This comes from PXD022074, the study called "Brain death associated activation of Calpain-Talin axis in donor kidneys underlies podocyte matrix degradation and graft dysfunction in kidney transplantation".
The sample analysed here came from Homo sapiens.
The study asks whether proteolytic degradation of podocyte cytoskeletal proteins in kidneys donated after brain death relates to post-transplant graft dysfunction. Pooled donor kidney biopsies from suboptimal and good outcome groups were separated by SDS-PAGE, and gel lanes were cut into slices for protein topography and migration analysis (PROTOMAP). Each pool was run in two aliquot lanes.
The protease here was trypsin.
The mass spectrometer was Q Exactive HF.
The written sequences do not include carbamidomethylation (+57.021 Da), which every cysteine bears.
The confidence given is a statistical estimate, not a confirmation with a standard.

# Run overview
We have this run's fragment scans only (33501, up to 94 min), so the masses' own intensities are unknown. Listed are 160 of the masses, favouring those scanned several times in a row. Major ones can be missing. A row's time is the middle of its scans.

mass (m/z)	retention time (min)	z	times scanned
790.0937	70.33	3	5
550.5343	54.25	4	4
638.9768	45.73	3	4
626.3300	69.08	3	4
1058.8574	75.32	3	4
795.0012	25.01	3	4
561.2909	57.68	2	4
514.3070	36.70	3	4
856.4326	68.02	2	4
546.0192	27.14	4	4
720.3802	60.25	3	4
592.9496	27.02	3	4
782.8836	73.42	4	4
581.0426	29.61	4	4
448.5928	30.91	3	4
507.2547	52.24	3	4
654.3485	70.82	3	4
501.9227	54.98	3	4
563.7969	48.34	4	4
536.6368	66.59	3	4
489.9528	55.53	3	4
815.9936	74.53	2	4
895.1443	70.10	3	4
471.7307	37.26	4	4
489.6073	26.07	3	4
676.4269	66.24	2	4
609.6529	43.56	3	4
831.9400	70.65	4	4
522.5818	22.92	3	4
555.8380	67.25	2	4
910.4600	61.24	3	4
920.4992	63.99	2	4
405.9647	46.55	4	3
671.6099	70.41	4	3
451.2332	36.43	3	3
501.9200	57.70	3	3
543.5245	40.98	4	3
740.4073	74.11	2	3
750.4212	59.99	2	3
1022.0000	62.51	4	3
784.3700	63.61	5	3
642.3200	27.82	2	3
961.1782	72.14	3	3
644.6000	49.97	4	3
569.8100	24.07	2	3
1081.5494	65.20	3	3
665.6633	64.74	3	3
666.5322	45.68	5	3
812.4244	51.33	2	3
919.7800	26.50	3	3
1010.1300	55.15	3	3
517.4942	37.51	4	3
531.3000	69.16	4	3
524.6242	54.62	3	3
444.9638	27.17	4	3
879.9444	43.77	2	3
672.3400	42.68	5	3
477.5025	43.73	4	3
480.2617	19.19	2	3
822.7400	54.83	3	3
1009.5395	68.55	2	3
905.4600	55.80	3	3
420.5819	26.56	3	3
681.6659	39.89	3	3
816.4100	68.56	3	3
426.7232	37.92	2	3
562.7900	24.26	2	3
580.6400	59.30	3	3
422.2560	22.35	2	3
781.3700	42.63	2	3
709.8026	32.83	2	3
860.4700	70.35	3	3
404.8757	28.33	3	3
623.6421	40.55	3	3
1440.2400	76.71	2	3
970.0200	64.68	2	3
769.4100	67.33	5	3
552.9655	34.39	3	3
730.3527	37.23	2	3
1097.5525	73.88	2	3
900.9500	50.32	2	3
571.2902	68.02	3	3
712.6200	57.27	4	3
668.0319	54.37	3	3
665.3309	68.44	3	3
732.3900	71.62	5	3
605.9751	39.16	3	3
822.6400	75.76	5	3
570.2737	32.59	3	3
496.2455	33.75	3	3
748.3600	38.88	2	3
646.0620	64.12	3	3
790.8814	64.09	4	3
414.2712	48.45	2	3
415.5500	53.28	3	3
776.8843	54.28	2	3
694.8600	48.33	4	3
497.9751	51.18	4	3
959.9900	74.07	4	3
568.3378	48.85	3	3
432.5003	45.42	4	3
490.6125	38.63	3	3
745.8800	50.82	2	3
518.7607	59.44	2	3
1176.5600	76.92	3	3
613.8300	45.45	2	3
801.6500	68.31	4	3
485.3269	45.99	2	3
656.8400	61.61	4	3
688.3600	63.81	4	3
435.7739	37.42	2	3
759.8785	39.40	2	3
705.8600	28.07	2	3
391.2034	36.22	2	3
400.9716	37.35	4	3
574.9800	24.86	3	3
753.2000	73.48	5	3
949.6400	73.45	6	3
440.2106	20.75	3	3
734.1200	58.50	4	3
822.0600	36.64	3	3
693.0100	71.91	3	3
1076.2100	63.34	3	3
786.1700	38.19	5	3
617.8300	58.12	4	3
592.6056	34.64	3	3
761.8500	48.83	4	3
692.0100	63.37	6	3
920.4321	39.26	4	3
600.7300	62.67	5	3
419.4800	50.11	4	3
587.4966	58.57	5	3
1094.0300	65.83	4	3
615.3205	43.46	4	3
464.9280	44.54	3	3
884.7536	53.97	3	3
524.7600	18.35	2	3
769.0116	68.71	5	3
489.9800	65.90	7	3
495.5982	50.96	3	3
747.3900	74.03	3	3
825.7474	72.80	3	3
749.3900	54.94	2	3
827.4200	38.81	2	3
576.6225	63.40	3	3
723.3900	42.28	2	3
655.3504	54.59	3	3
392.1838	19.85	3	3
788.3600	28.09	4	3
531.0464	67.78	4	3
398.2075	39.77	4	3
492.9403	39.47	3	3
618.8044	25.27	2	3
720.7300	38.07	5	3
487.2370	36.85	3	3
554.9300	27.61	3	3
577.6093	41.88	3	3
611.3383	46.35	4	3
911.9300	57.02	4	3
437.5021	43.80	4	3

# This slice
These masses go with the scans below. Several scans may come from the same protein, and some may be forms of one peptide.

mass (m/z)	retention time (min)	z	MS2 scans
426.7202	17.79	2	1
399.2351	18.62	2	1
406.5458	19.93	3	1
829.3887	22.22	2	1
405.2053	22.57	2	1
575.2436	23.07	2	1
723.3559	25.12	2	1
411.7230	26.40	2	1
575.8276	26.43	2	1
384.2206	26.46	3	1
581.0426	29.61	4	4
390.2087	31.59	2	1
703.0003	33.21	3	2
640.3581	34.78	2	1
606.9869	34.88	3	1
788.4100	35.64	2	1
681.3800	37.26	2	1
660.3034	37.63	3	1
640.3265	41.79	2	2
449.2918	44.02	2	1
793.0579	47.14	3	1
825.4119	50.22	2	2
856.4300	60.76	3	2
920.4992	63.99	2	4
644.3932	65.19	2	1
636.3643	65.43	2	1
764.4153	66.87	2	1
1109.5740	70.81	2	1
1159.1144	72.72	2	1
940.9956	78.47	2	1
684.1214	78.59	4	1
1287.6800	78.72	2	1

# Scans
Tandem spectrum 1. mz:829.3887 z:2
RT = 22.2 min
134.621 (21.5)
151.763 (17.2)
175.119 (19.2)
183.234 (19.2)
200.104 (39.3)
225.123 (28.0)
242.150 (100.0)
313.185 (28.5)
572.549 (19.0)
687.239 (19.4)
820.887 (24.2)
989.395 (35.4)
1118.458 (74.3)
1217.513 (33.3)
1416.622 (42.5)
Candidates, best first:
1. LQAQVECSHSSQQR, probability 90%
Protein: Golgin subfamily A member 3 (GOLGA3, Q08378)
Assignments: y1 (175.119), internal QA (200.104), b2-NH3 (225.123), b2 (242.150), b3 (313.185), y9 (1118.458), y10 (1217.513), y12 (1416.622)

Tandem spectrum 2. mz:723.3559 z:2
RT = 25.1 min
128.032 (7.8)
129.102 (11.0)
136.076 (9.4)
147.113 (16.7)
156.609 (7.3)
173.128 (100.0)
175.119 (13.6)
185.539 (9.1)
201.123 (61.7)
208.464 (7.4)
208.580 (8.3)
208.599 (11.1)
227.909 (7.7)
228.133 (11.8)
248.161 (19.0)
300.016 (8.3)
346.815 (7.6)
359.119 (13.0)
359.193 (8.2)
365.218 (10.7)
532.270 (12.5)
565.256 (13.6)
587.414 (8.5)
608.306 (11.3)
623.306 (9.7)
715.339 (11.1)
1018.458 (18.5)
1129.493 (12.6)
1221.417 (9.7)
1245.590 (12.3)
Candidates, best first:
1. TVVQSCGHSLETK, probability 85%
Protein: E3 ubiquitin-protein ligase UBR1 (UBR1, Q8IWV7)
Assignments: y1-H2O (129.102), y1 (147.113), a2 (173.128), b2 (201.123), internal VQ (228.133), y2 (248.161), y3-H2O (359.193), y10-NH3++ (565.256), y11++ (623.306), y9 (1018.458), y10-NH3 (1129.493), y11 (1245.590)

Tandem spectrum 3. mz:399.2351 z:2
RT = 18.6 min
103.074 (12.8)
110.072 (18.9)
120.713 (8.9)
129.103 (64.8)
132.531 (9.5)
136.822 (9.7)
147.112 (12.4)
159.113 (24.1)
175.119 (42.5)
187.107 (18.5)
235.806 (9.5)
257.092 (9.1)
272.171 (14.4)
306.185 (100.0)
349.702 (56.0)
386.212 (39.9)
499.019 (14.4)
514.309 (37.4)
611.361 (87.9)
Candidates, best first:
1. VSPKNPR, probability 99%
Protein: Neural cell adhesion molecule L1-like protein (CHL1, O00533)
Assignments: a2 (159.113), y1 (175.119), b2 (187.107), y2 (272.171), y5++ (306.185), y6++ (349.702), y3 (386.212), y4 (514.309), y5 (611.361)

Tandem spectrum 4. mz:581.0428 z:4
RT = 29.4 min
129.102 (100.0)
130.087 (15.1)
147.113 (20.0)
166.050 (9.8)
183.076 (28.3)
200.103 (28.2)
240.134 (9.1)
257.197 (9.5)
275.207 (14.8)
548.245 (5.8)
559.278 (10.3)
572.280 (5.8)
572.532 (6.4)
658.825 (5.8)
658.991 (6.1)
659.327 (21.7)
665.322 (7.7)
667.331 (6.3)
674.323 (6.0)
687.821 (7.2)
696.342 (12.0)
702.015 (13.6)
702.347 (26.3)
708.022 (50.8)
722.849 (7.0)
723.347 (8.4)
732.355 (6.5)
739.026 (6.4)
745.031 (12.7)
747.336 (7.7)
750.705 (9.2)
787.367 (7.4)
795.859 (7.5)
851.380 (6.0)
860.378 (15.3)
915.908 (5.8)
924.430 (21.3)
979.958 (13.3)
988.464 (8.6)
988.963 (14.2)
Candidates, best first: unassigned

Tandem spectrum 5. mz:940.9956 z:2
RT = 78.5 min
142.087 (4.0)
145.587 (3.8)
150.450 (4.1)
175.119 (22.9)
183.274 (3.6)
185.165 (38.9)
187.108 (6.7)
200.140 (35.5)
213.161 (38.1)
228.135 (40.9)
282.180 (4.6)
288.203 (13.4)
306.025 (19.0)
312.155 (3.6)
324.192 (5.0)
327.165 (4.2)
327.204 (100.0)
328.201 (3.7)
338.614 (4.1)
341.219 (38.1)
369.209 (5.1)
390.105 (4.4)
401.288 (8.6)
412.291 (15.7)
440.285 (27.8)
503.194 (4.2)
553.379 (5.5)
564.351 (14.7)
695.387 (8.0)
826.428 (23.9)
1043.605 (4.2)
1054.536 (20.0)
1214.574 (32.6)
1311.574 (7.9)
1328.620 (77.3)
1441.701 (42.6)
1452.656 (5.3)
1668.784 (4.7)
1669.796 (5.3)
Candidates, best first:
1. VINLLNCDIMMYILR, probability 99%
Protein: E3 ubiquitin-protein ligase UBR1 (UBR1, Q8IWV7)
Assignments: y1 (175.119), a2 (185.165), internal IN-CO (200.140), b2 (213.161), internal IN (228.135), y2 (288.203), b3 (327.204), internal INL (341.219), internal NCD (390.105), y3 (401.288), a4 (412.291), b4 (440.285), internal LNCD (503.194), b5 (553.379), y4 (564.351), y5 (695.387), y6 (826.428), y8 (1054.536), y9 (1214.574), y10-NH3 (1311.574), y10 (1328.620), y11 (1441.701)

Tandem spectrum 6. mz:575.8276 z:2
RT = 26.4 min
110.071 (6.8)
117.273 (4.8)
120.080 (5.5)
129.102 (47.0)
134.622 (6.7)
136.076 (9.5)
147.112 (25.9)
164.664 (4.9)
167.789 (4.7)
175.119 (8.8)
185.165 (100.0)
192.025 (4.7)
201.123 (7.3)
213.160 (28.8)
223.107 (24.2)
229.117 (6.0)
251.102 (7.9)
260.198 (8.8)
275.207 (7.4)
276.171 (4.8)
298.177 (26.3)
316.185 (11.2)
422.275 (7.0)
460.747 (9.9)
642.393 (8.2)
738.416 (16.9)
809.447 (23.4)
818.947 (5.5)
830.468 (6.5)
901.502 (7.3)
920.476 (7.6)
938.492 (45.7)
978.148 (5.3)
Candidates, best first:
1. LVEASTQFKK, probability 99%
Protein: Solute carrier family 12 member 1 (SLC12A1, Q13621)
Assignments: F immonium (120.080), y1-H2O (129.102), y1 (147.112), a2 (185.165), internal VE-CO (201.123), b2 (213.160), internal VE (229.117), y2 (275.207), internal FK (276.171), y3 (422.275), y8-H2O++ (460.747), y6 (738.416), y7 (809.447), y8-H2O (920.476), y8 (938.492)

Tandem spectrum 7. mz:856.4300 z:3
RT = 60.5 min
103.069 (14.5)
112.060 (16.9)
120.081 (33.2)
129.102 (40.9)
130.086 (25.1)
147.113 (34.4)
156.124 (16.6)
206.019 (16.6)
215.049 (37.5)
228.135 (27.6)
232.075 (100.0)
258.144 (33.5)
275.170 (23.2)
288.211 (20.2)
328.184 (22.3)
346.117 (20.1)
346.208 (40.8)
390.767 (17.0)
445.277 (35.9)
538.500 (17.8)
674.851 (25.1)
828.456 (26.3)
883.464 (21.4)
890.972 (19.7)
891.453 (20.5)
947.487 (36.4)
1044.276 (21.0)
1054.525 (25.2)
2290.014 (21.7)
Candidates, best first: no peptide assigned

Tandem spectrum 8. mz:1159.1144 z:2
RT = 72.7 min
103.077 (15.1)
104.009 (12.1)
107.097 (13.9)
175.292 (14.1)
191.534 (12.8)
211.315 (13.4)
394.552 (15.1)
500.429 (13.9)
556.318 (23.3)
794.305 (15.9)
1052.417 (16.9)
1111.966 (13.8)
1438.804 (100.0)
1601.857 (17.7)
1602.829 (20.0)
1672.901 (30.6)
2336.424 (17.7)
Candidates, best first:
1. VGCTNIAYPTLVVELMPNGLR, probability 60%
Protein: Sodium/glucose cotransporter 1 (SLC5A1, P13866), if the peptide is right
Assignments: y5 (556.318), y13 (1438.804), y14 (1601.857), y15 (1672.901)

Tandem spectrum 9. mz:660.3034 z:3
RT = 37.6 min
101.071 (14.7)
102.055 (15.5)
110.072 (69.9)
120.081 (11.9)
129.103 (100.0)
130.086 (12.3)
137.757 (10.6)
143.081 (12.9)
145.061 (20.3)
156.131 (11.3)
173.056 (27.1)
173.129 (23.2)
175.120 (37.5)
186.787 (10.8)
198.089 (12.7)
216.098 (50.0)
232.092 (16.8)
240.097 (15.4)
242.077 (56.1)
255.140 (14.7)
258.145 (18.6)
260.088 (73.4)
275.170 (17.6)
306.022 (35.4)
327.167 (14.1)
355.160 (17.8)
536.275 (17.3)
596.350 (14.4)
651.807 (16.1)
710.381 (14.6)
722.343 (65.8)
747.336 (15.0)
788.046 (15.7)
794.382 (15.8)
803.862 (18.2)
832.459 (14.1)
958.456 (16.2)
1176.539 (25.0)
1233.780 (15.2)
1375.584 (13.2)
Candidates, best first:
1. DGSINTSQSMHVGEFNQK, probability 90%
Protein: Solute carrier family 12 member 1 (SLC12A1, Q13621)
Assignments: Q immonium (101.071), E immonium (102.055), H immonium (110.072), F immonium (120.081), y1-H2O (129.103), y1-NH3 (130.086), a2 (145.061), b2 (173.056), internal NT (216.098), a3 (232.092), b3-H2O (242.077), y2-NH3 (258.145), b3 (260.088), y2 (275.170), b4-H2O (355.160), y4 (536.275), y6 (722.343), y14++ (803.862), y8 (958.456), y10 (1176.539)

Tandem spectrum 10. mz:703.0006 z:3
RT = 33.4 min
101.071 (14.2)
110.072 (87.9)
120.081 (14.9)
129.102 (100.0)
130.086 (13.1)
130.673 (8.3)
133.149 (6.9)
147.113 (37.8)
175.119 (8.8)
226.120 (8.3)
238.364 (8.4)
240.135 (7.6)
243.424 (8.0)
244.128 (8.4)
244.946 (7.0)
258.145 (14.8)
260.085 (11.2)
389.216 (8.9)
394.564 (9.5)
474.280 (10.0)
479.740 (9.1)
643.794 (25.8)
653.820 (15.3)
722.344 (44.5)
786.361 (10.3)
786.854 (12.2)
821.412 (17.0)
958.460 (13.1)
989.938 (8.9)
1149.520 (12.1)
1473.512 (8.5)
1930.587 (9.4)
Candidates, best first:
1. KDGSINTSQSMHVGEFNQK, probability 90%
Protein: Solute carrier family 12 member 1 (SLC12A1, Q13621)
Assignments: Q immonium (101.071), H immonium (110.072), F immonium (120.081), y1-H2O (129.102), y1-NH3 (130.086), y1 (147.113), b2-H2O (226.120), b2 (244.128), y2-NH3 (258.145), internal DGS (260.085), y3 (389.216), y8++ (479.740), b12++ (643.794), y6 (722.344), b15++ (786.361), y7 (821.412), y8 (958.460), y18++ (989.938), b11 (1149.520)

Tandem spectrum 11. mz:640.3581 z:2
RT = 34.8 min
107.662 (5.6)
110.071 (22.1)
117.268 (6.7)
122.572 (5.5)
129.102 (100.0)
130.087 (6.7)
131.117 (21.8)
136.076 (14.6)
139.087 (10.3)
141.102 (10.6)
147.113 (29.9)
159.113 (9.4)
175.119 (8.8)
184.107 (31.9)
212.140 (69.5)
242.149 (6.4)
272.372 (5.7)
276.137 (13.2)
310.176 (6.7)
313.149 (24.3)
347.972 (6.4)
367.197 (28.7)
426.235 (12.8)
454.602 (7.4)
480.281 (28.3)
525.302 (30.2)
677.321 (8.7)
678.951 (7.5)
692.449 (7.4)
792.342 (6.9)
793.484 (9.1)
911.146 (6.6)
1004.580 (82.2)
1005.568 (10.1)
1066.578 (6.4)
Candidates, best first:
1. M[Oxidation]KPNTLVIGYK, probability 99%
Protein: Solute carrier family 12 member 1 (SLC12A1, Q13621)
Assignments: y1-H2O (129.102), y1-NH3 (130.087), Y immonium (136.076), y1 (147.113), b2-CH4SO (212.140), b2 (276.137), y2 (310.176), internal PNT (313.149), y3 (367.197), internal PNTL (426.235), y4 (480.281), internal PNTLV (525.302), y7 (793.484), y9 (1004.580)

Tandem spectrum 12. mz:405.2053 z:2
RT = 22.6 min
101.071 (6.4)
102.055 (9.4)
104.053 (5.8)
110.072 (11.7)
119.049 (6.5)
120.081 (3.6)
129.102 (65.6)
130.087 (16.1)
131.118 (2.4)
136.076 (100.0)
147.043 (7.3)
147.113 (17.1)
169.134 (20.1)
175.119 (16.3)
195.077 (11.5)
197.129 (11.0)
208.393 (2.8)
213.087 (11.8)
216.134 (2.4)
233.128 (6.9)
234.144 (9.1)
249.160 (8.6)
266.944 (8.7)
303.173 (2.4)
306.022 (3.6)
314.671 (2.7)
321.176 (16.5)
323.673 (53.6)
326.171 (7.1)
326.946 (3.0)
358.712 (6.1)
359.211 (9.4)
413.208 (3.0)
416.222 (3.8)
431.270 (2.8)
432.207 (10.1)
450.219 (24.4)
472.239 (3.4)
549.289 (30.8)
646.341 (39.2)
Candidates, best first:
1. YPVESSK, probability 99%
Protein: Proteasome adapter and scaffold protein ECM29 (ECPAS, Q5VYK3)
Assignments: E immonium (102.055), y1-H2O (129.102), y1-NH3 (130.087), Y immonium (136.076), y1 (147.113), internal PV-CO (169.134), internal PV (197.129), y2-H2O (216.134), a2 (233.128), y2 (234.144), y6-H2O++ (314.671), y3 (321.176), y6++ (323.673), internal PVE (326.171), y4-H2O (432.207), y4 (450.219), y5 (549.289), y6 (646.341)

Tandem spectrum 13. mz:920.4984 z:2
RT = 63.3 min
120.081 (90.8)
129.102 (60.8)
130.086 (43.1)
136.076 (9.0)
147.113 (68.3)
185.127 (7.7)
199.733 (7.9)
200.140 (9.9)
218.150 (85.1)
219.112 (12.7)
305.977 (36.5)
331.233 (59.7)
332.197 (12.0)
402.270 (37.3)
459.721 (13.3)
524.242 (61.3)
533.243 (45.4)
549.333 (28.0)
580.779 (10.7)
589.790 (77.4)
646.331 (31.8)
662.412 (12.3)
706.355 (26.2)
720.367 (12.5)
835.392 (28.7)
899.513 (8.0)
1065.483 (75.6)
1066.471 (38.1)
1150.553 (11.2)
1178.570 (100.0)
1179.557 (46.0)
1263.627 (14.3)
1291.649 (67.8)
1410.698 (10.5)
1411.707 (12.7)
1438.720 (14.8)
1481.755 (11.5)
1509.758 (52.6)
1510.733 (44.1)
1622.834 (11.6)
Candidates, best first:
1. ARESYVETELIFALAK, probability 50%
2. GRESYIETELIFALAK, probability 40%
Different peptides fit this precursor.
Assignments for the first candidate: F immonium (120.081), y1-H2O (129.102), y1-NH3 (130.086), Y immonium (136.076), y1 (147.113), internal AL (185.127), y2-H2O (200.140), y2 (218.150), internal FA (219.112), y3 (331.233), internal IFA (332.197), y4 (402.270), b8-H2O++ (459.721), b9-H2O++ (524.242), b9++ (533.243), y5 (549.333), b10-H2O++ (580.779), b10++ (589.790), b11++ (646.331), y6 (662.412), b6 (706.355), b7 (835.392), b9 (1065.483), b10 (1178.570), b11 (1291.649), b12 (1438.720), a13 (1481.755), b13 (1509.758), b14 (1622.834)

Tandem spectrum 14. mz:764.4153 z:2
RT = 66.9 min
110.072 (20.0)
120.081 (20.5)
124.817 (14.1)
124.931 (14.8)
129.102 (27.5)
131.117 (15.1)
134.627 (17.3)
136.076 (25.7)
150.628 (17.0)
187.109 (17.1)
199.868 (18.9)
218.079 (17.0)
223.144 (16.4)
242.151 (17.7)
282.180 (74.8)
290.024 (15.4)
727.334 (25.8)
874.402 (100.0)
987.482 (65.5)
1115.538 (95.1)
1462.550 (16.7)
Candidates, best first:
1. VSIIQLFTNSSYR, probability 90%
Protein: Solute carrier family 2, facilitated glucose transporter member 2 (SLC2A2, P11168)
Assignments: F immonium (120.081), Y immonium (136.076), b2 (187.109), internal IQ (242.151), b3-H2O (282.180), y6 (727.334), y7 (874.402), y8 (987.482), y9 (1115.538)

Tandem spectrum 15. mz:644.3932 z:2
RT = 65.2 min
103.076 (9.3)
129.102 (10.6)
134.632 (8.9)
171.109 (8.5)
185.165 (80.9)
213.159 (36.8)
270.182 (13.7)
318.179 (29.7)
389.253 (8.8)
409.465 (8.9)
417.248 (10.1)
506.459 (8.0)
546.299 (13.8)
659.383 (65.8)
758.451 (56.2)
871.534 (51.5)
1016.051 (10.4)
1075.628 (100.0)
Candidates, best first:
1. LVGFLVINSLGR, probability 99%
Protein: Solute carrier family 22 member 6 (SLC22A6, Q4U2R8)
Assignments: a2 (185.165), b2 (213.159), b3 (270.182), internal GFL (318.179), a4 (389.253), b4 (417.248), y5 (546.299), y6 (659.383), y7 (758.451), y8 (871.534), y10 (1075.628)

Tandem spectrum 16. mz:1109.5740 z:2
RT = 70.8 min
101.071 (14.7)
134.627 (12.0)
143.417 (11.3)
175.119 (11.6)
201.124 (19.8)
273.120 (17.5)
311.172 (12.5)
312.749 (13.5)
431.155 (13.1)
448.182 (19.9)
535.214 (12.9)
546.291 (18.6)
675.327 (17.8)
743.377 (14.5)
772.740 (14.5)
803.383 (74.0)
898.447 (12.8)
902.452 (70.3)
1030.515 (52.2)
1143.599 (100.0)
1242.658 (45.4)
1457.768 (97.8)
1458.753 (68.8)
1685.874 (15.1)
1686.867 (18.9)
Candidates, best first:
1. ISQGFDISQVLQVQEELER, probability 99%
Protein: Solute carrier family 12 member 1 (SLC12A1, Q13621)
Assignments: Q immonium (101.071), y1 (175.119), b2 (201.124), internal SQG (273.120), b3-H2O (311.172), internal QGFD (448.182), y4 (546.291), y5 (675.327), b7-H2O (743.377), y6 (803.383), y7 (902.452), y8 (1030.515), y9 (1143.599), y10 (1242.658), y12 (1457.768), y14 (1685.874), y14 13C (1686.867)

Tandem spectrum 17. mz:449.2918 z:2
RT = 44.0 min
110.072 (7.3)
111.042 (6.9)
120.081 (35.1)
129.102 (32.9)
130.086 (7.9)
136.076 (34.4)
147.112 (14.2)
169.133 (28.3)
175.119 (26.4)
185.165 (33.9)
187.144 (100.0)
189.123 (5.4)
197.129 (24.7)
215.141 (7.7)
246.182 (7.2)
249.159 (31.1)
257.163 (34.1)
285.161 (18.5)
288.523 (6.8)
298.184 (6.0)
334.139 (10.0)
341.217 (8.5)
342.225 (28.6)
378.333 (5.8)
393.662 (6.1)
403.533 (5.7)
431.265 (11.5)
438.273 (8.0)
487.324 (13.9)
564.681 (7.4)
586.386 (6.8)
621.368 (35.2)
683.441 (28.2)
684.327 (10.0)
Candidates, best first:
1. TIPVLQVK, probability 99%
Protein: KN motif and ankyrin repeat domain-containing protein 1 (KANK1, Q14678)
Assignments: y1-H2O (129.102), y1-NH3 (130.086), y1 (147.112), a2 (187.144), b2-H2O (197.129), b2 (215.141), y2 (246.182), internal VLQ (341.217), y6++ (342.225), internal PVLQ (438.273), y4 (487.324), y5 (586.386), y6 (683.441)

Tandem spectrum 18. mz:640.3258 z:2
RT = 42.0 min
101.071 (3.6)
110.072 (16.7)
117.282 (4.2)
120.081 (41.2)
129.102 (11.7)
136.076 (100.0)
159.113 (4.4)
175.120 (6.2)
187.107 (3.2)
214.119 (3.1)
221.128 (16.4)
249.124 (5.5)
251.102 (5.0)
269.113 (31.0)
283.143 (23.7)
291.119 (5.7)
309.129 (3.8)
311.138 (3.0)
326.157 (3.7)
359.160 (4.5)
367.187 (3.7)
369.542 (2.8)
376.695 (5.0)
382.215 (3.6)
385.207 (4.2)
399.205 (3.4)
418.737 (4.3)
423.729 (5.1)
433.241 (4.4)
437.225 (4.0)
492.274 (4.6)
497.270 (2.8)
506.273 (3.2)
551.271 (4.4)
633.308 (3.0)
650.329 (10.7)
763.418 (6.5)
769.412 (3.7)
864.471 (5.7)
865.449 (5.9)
Candidates, best first:
1. GNHKNVLTFYS, probability 99%
Protein: Solute carrier family 12 member 1 (SLC12A1, Q13621)
Assignments: H immonium (110.072), F immonium (120.081), Y immonium (136.076), internal NV (214.119), internal TF-CO (221.128), internal TF (249.124), y2-H2O (251.102), y2 (269.113), internal FY-CO (283.143), b3-H2O (291.119), b3 (309.129), internal FY (311.138), b7++ (382.215), b8-H2O++ (423.729), b4 (437.225), b9-H2O++ (497.270), b9++ (506.273), b5 (551.271), b6-NH3 (633.308), b6 (650.329), b7 (763.418), b8 (864.471)

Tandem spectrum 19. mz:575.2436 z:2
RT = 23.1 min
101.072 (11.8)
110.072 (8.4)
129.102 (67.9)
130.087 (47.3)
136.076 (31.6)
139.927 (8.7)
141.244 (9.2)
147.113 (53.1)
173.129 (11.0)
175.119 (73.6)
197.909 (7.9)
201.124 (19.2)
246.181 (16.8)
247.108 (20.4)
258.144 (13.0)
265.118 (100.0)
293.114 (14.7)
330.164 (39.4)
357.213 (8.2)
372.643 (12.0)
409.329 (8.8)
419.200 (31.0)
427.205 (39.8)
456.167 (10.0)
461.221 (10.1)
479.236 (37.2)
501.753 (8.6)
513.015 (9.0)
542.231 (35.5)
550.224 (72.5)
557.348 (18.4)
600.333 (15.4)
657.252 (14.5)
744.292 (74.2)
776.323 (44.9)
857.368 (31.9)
Candidates, best first:
1. EYISDDHDR, probability 99%
Protein: E3 ubiquitin-protein ligase UBR1 (UBR1, Q8IWV7)
Assignments: H immonium (110.072), Y immonium (136.076), internal IS-CO (173.129), y1 (175.119), internal IS (201.124), a2 (265.118), b2 (293.114), y6++ (372.643), y3 (427.205), y4 (542.231), y5 (657.252), y6 (744.292), y7 (857.368)

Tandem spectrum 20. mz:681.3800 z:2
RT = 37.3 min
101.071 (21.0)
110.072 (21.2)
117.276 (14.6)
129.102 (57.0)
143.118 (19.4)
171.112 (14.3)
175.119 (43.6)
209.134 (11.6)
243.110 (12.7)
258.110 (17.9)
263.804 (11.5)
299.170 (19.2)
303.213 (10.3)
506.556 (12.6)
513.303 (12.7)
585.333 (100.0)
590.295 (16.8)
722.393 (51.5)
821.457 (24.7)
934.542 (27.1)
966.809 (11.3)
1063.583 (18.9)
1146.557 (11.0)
Candidates, best first:
1. AVQELVHPVVDR, probability 99%
Protein: CCR4-NOT transcription complex subunit 1 (CNOT1, A5YKK6)
Assignments: Q immonium (101.071), H immonium (110.072), a2 (143.118), b2 (171.112), y1 (175.119), internal QE (258.110), b3 (299.170), y5 (585.333), y6 (722.393), y7 (821.457), y8 (934.542), y9 (1063.583)

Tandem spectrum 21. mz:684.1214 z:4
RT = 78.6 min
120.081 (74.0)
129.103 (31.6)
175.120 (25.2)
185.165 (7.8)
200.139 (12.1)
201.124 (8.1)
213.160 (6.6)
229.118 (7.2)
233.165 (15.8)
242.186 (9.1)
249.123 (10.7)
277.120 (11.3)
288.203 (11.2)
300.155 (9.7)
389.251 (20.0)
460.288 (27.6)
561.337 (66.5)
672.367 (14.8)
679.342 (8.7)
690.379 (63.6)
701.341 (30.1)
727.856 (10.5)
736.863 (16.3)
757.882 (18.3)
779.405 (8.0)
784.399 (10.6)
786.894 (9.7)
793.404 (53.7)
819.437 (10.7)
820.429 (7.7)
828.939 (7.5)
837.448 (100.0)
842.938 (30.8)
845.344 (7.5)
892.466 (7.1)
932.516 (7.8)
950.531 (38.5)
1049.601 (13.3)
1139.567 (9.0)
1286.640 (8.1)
Candidates, best first:
1. IKEDEDDKTVLDLAVVLFETATLR, probability 99%
Protein: Endoplasmin (HSP90B1, P14625)
Assignments: F immonium (120.081), y1 (175.120), internal VL-CO (185.165), internal TV (201.124), internal VL (213.160), internal LD (229.118), b2 (242.186), internal FE-CO (249.123), internal FE (277.120), y2 (288.203), internal DLA (300.155), y3 (389.251), y4 (460.288), y5 (561.337), y6-H2O (672.367), y6 (690.379), b12++ (701.341), b13++ (757.882), b14-H2O++ (784.399), b14++ (793.404), y7-H2O (819.437), y7 (837.448), b15++ (842.938), b16++ (892.466), y8-H2O (932.516), y8 (950.531), y9 (1049.601), b11 (1286.640)

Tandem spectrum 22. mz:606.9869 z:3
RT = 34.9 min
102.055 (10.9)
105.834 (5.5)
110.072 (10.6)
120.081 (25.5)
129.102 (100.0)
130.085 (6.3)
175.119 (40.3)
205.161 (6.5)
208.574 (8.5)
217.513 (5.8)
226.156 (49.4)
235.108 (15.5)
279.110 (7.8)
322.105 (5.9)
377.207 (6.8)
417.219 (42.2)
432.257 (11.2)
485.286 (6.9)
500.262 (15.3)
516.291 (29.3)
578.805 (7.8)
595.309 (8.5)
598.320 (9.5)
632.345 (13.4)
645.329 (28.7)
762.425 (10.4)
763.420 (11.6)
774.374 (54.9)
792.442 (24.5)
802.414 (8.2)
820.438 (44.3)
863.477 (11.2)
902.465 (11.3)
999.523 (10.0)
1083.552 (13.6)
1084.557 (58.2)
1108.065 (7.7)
Candidates, best first:
1. SRLQFSTPKEEVGANR, probability 99%
Protein: Cadherin-related family member 2 (CDHR2, Q9BYE9)
Assignments: E immonium (102.055), F immonium (120.081), y1 (175.119), internal PK (226.156), internal FS (235.108), y4 (417.219), b4 (485.286), y9++ (500.262), y5 (516.291), b10-H2O++ (578.805), b5 (632.345), y6 (645.329), y7 (774.374), b7-H2O (802.414), b7 (820.438), y8 (902.465), y9 (999.523), y10-NH3 (1083.552)

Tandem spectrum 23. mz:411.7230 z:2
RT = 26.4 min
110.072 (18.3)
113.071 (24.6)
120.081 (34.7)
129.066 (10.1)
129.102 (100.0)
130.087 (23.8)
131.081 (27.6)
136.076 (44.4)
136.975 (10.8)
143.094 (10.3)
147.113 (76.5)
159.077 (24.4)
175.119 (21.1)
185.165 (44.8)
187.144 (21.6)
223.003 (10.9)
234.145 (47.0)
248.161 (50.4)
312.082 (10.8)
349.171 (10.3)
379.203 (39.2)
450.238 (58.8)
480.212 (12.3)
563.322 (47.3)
Candidates, best first:
1. ASTLAMTK, probability 99%
Protein: Golgin subfamily A member 3 (GOLGA3, Q08378)
Assignments: y1-H2O (129.102), y1-NH3 (130.087), a2 (131.081), y1 (147.113), b2 (159.077), y2 (248.161), y3 (379.203), y4 (450.238), y5 (563.322)

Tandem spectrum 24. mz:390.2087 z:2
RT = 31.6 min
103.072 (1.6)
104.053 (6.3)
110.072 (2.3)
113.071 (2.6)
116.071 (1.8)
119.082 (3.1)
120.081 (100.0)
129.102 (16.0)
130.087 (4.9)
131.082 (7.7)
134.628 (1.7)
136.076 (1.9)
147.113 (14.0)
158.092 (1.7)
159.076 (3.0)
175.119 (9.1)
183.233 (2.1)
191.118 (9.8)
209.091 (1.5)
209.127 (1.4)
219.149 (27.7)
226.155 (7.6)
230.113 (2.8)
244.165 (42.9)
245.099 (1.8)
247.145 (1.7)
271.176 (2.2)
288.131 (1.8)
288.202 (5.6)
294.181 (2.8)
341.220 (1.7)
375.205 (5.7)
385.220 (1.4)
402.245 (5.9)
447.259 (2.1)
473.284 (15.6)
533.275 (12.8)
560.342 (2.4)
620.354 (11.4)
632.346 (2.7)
Candidates, best first:
1. FVSAMPK, probability 99%
Protein: GTPase-activating protein and VPS9 domain-containing protein 1 (GAPVD1, Q14C86)
Assignments: M immonium (104.053), F immonium (120.081), y1-H2O (129.102), y1-NH3 (130.087), internal SA-CO (131.082), y1 (147.113), internal SA (159.076), a2 (219.149), y2-H2O (226.155), y2 (244.165), b2 (247.145), y3 (375.205), y5 (533.275), y6 (632.346)

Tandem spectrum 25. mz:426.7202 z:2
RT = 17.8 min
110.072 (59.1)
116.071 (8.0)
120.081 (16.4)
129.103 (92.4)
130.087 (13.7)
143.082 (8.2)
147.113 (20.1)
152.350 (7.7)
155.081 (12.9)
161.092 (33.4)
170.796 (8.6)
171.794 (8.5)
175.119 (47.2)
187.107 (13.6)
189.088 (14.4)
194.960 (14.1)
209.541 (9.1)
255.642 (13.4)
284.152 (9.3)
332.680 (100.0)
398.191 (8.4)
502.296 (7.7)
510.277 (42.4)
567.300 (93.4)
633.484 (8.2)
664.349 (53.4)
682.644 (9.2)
Candidates, best first:
1. TSPGPTHR, probability 95%
Protein: KN motif and ankyrin repeat domain-containing protein 1 (KANK1, Q14678)
Assignments: H immonium (110.072), internal PG (155.081), a2 (161.092), y1 (175.119), b2 (189.088), y4++ (255.642), y5++ (284.152), y6++ (332.680), y4 (510.277), y5 (567.300), y6 (664.349)

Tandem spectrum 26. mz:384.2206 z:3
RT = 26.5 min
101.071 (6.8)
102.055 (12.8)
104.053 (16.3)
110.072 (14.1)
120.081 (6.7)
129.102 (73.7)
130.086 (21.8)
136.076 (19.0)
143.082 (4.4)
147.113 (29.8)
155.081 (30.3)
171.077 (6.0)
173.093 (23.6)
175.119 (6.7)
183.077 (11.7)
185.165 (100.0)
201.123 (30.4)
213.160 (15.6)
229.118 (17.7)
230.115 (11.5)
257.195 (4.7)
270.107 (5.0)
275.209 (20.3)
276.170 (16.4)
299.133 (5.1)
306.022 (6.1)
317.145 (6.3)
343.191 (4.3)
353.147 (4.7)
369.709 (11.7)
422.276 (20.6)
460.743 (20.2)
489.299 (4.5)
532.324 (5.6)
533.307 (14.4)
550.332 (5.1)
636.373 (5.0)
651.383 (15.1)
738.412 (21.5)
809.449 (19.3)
The same neutral mass as scan 6, at another charge and at about the same time. The peaks in common include scan 6's b2, y1, y2, y3, y6 and y7.
Candidates, best first:
1. LVEASTQFKK, probability 99%
Protein: Solute carrier family 12 member 1 (SLC12A1, Q13621)
Assignments: Q immonium (101.071), E immonium (102.055), F immonium (120.081), y1-H2O (129.102), y1-NH3 (130.086), y1 (147.113), a2 (185.165), internal VE-CO (201.123), b2 (213.160), internal VE (229.118), internal TQ (230.115), y2-H2O (257.195), y2 (275.209), internal FK (276.170), internal STQ-H2O (299.133), internal STQ (317.145), y6++ (369.709), y3 (422.276), y8-H2O++ (460.743), y4-H2O (532.324), y4-NH3 (533.307), y4 (550.332), y5 (651.383), y6 (738.412), y7 (809.449)

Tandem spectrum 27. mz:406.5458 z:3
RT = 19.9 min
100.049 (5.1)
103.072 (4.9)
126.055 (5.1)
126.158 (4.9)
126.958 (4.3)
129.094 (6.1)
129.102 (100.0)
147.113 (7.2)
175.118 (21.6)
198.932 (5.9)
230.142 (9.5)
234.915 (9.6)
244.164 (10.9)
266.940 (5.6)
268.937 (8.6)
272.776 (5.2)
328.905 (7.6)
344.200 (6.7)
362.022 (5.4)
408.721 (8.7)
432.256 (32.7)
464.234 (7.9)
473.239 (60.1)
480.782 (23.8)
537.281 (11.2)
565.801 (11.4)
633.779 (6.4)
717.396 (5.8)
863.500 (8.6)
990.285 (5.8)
Candidates, best first:
1. SGKEELDRGAR, probability 99%
Protein: Golgin subfamily A member 3 (GOLGA3, Q08378)
Assignments: y1 (175.118), y4++ (230.142), y6++ (344.200), y7++ (408.721), y8-H2O++ (464.234), y8++ (473.239), y9++ (537.281), y10++ (565.801)

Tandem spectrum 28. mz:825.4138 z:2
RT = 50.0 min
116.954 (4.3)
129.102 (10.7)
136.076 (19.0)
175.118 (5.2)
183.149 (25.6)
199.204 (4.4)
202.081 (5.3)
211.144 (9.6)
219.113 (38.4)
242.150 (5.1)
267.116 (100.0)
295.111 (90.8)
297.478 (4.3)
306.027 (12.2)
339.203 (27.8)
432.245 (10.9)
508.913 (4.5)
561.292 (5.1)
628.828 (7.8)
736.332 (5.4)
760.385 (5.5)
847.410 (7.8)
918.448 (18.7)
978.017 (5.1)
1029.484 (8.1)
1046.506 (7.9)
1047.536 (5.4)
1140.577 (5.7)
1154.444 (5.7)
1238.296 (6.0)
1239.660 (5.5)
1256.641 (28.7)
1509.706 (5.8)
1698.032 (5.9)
Candidates, best first:
1. YMVPLQASAQEKN[Deamidated]GL, probability 95%
Protein: Solute carrier family 22 member 6 (SLC22A6, Q4U2R8)
Assignments: Y immonium (136.076), internal PL-CO (183.149), internal PL (211.144), internal LQ (242.150), a2 (267.116), b2 (295.111), internal PLQ (339.203), y4 (432.245), y5 (561.292), y12++ (628.828), y7 (760.385), y8 (847.410), y9 (918.448), y10-NH3 (1029.484), y10 (1046.506), y12 (1256.641)

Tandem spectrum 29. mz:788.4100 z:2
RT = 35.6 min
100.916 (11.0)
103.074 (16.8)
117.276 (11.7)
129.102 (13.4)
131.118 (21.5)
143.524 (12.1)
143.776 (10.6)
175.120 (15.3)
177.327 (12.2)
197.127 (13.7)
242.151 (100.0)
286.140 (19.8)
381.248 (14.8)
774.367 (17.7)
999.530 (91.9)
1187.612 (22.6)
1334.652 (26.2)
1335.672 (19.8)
Compared with scan 22, this peptide measures about 243.13 Da lighter. The peaks in common include scan 22's y1, y7 and y9. Moved by the same mass: that scan's b4 to 242.151 (b2 here).
Candidates, best first:
1. LQFSTPKEEVGANR, probability 90%
Protein: Cadherin-related family member 2 (CDHR2, Q9BYE9)
Assignments: y1 (175.120), b2 (242.151), internal STP (286.140), y7 (774.367), y9 (999.530), y11 (1187.612)

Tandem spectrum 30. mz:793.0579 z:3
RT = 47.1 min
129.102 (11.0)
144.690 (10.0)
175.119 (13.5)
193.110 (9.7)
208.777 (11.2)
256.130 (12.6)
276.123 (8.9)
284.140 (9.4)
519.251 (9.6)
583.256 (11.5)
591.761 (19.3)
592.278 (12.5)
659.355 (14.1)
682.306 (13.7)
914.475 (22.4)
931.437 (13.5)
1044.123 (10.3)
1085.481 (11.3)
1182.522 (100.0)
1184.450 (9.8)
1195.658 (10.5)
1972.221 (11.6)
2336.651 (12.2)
Candidates, best first:
1. KTAAGVMPSAPAIPGTNMYNTER, probability 90%
Protein: Cadherin-related family member 2 (CDHR2, Q9BYE9)
Assignments: y1 (175.119), internal PSA (256.130), y4 (519.251), y10-NH3++ (583.256), y10++ (591.761), b7 (659.355), y5 (682.306), b10 (914.475), y9 (1085.481), y10 (1182.522), b13 (1195.658)

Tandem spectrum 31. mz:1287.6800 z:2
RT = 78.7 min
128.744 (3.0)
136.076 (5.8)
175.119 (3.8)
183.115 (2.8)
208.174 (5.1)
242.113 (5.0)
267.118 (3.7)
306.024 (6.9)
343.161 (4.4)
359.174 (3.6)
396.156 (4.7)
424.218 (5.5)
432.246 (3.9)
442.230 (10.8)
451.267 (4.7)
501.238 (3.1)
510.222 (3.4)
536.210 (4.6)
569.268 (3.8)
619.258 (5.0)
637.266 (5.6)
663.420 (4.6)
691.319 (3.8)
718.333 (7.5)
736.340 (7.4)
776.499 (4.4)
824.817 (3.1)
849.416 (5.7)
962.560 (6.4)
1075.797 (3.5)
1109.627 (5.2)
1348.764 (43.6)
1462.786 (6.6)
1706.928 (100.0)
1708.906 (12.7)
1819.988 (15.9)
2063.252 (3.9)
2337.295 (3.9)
Candidates, best first:
1. YMTGTTVLPFNPAAFGEIVLYLR as its M+1 isotope, probability 99%
Protein: Proteasome adapter and scaffold protein ECM29 (ECPAS, Q5VYK3)
Assignments: Y immonium (136.076), y1 (175.119), a2 (267.118), b3 (396.156), y3 (451.267), b5-H2O (536.210), b6-H2O (637.266), y5 (663.420), b7-H2O (736.340), y6 (776.499), b8-H2O (849.416), y8 (962.560), y9 (1109.627), y12 (1348.764), y13 (1462.786), y15 (1706.928), y16 (1819.988)

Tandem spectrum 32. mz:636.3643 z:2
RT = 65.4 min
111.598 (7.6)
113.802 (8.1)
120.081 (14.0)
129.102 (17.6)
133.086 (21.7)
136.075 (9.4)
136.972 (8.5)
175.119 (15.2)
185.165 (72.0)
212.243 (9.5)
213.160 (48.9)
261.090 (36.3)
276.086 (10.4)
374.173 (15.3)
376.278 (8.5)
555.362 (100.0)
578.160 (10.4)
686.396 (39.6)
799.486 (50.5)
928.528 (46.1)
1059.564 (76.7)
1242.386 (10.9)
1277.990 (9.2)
Candidates, best first:
1. LVMELMPIGLR, probability 99%
Protein: Sodium/mannose cotransporter SLC5A10 (SLC5A10, A0PJK1)
Assignments: y1 (175.119), a2 (185.165), b2 (213.160), internal ME (261.090), internal MEL (374.173), y5 (555.362), y6 (686.396), y7 (799.486), y8 (928.528), y9 (1059.564)

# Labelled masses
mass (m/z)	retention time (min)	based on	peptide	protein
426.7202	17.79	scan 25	TSPGPTHR	KANK1
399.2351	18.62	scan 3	VSPKNPR	CHL1
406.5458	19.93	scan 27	SGKEELDRGAR	GOLGA3
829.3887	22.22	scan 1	LQAQVECSHSSQQR	GOLGA3
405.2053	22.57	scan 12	YPVESSK	ECPAS
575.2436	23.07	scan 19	EYISDDHDR	UBR1
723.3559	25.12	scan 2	TVVQSCGHSLETK	UBR1
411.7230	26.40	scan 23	ASTLAMTK	GOLGA3
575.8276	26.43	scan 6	LVEASTQFKK	SLC12A1
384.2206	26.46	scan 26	LVEASTQFKK	SLC12A1
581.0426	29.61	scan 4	unknown	-
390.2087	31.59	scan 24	FVSAMPK	GAPVD1
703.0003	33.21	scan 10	KDGSINTSQSMHVGEFNQK	SLC12A1
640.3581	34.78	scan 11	M[Oxidation]KPNTLVIGYK	SLC12A1
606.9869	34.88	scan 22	SRLQFSTPKEEVGANR	CDHR2
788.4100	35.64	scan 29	LQFSTPKEEVGANR	CDHR2
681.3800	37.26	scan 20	AVQELVHPVVDR	CNOT1
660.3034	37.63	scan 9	DGSINTSQSMHVGEFNQK	SLC12A1
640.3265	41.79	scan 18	GNHKNVLTFYS	SLC12A1
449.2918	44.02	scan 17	TIPVLQVK	KANK1
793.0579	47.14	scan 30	KTAAGVMPSAPAIPGTNMYNTER	CDHR2
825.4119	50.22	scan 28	YMVPLQASAQEKN[Deamidated]GL	SLC22A6
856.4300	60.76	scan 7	unknown	-
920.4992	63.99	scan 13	ARESYVETELIFALAK (uncertain)	-
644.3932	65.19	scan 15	LVGFLVINSLGR	SLC22A6
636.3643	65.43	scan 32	LVMELMPIGLR	SLC5A10
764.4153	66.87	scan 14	VSIIQLFTNSSYR	SLC2A2
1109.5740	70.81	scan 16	ISQGFDISQVLQVQEELER	SLC12A1
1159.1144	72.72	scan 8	VGCTNIAYPTLVVELMPNGLR (uncertain)	SLC5A1, if the peptide is right
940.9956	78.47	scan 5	VINLLNCDIMMYILR	UBR1
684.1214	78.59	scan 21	IKEDEDDKTVLDLAVVLFETATLR	HSP90B1
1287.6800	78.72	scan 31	YMTGTTVLPFNPAAFGEIVLYLR as its M+1 isotope	ECPAS

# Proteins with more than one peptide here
- Scans 1, 23 and 27: 3 peptides of Golgin subfamily A member 3 (GOLGA3, Q08378). These scans cover residues 201-208, 449-462 and 787-797 of its 1498 residues.
- Scans 2, 5 and 19: 3 peptides of E3 ubiquitin-protein ligase UBR1 (UBR1, Q8IWV7). These scans cover residues 402-410, 584-596 and 878-892 of its 1749 residues.
- Scans 6, 9, 10, 11, 16, 18 and 26: 6 peptides of Solute carrier family 12 member 1 (SLC12A1, Q13621). These scans cover residues 772-782, 815-833, 876-904 and 1089-1099 of its 1099 residues.
- Scans 12 and 31: 2 peptides of Proteasome adapter and scaffold protein ECM29 (ECPAS, Q5VYK3). These scans cover residues 150-156 and 578-600 of its 1845 residues.
- Scans 15 and 28: 2 peptides of Solute carrier family 22 member 6 (SLC22A6, Q4U2R8). These scans cover residues 383-394 and 549-563 of its 563 residues.
- Scans 17 and 25: 2 peptides of KN motif and ankyrin repeat domain-containing protein 1 (KANK1, Q14678). These scans cover residues 283-290 and 1341-1348 of its 1352 residues.
- Scans 22, 29 and 30: 3 peptides of Cadherin-related family member 2 (CDHR2, Q9BYE9). These scans cover residues 1049-1064 and 1196-1218 of its 1310 residues.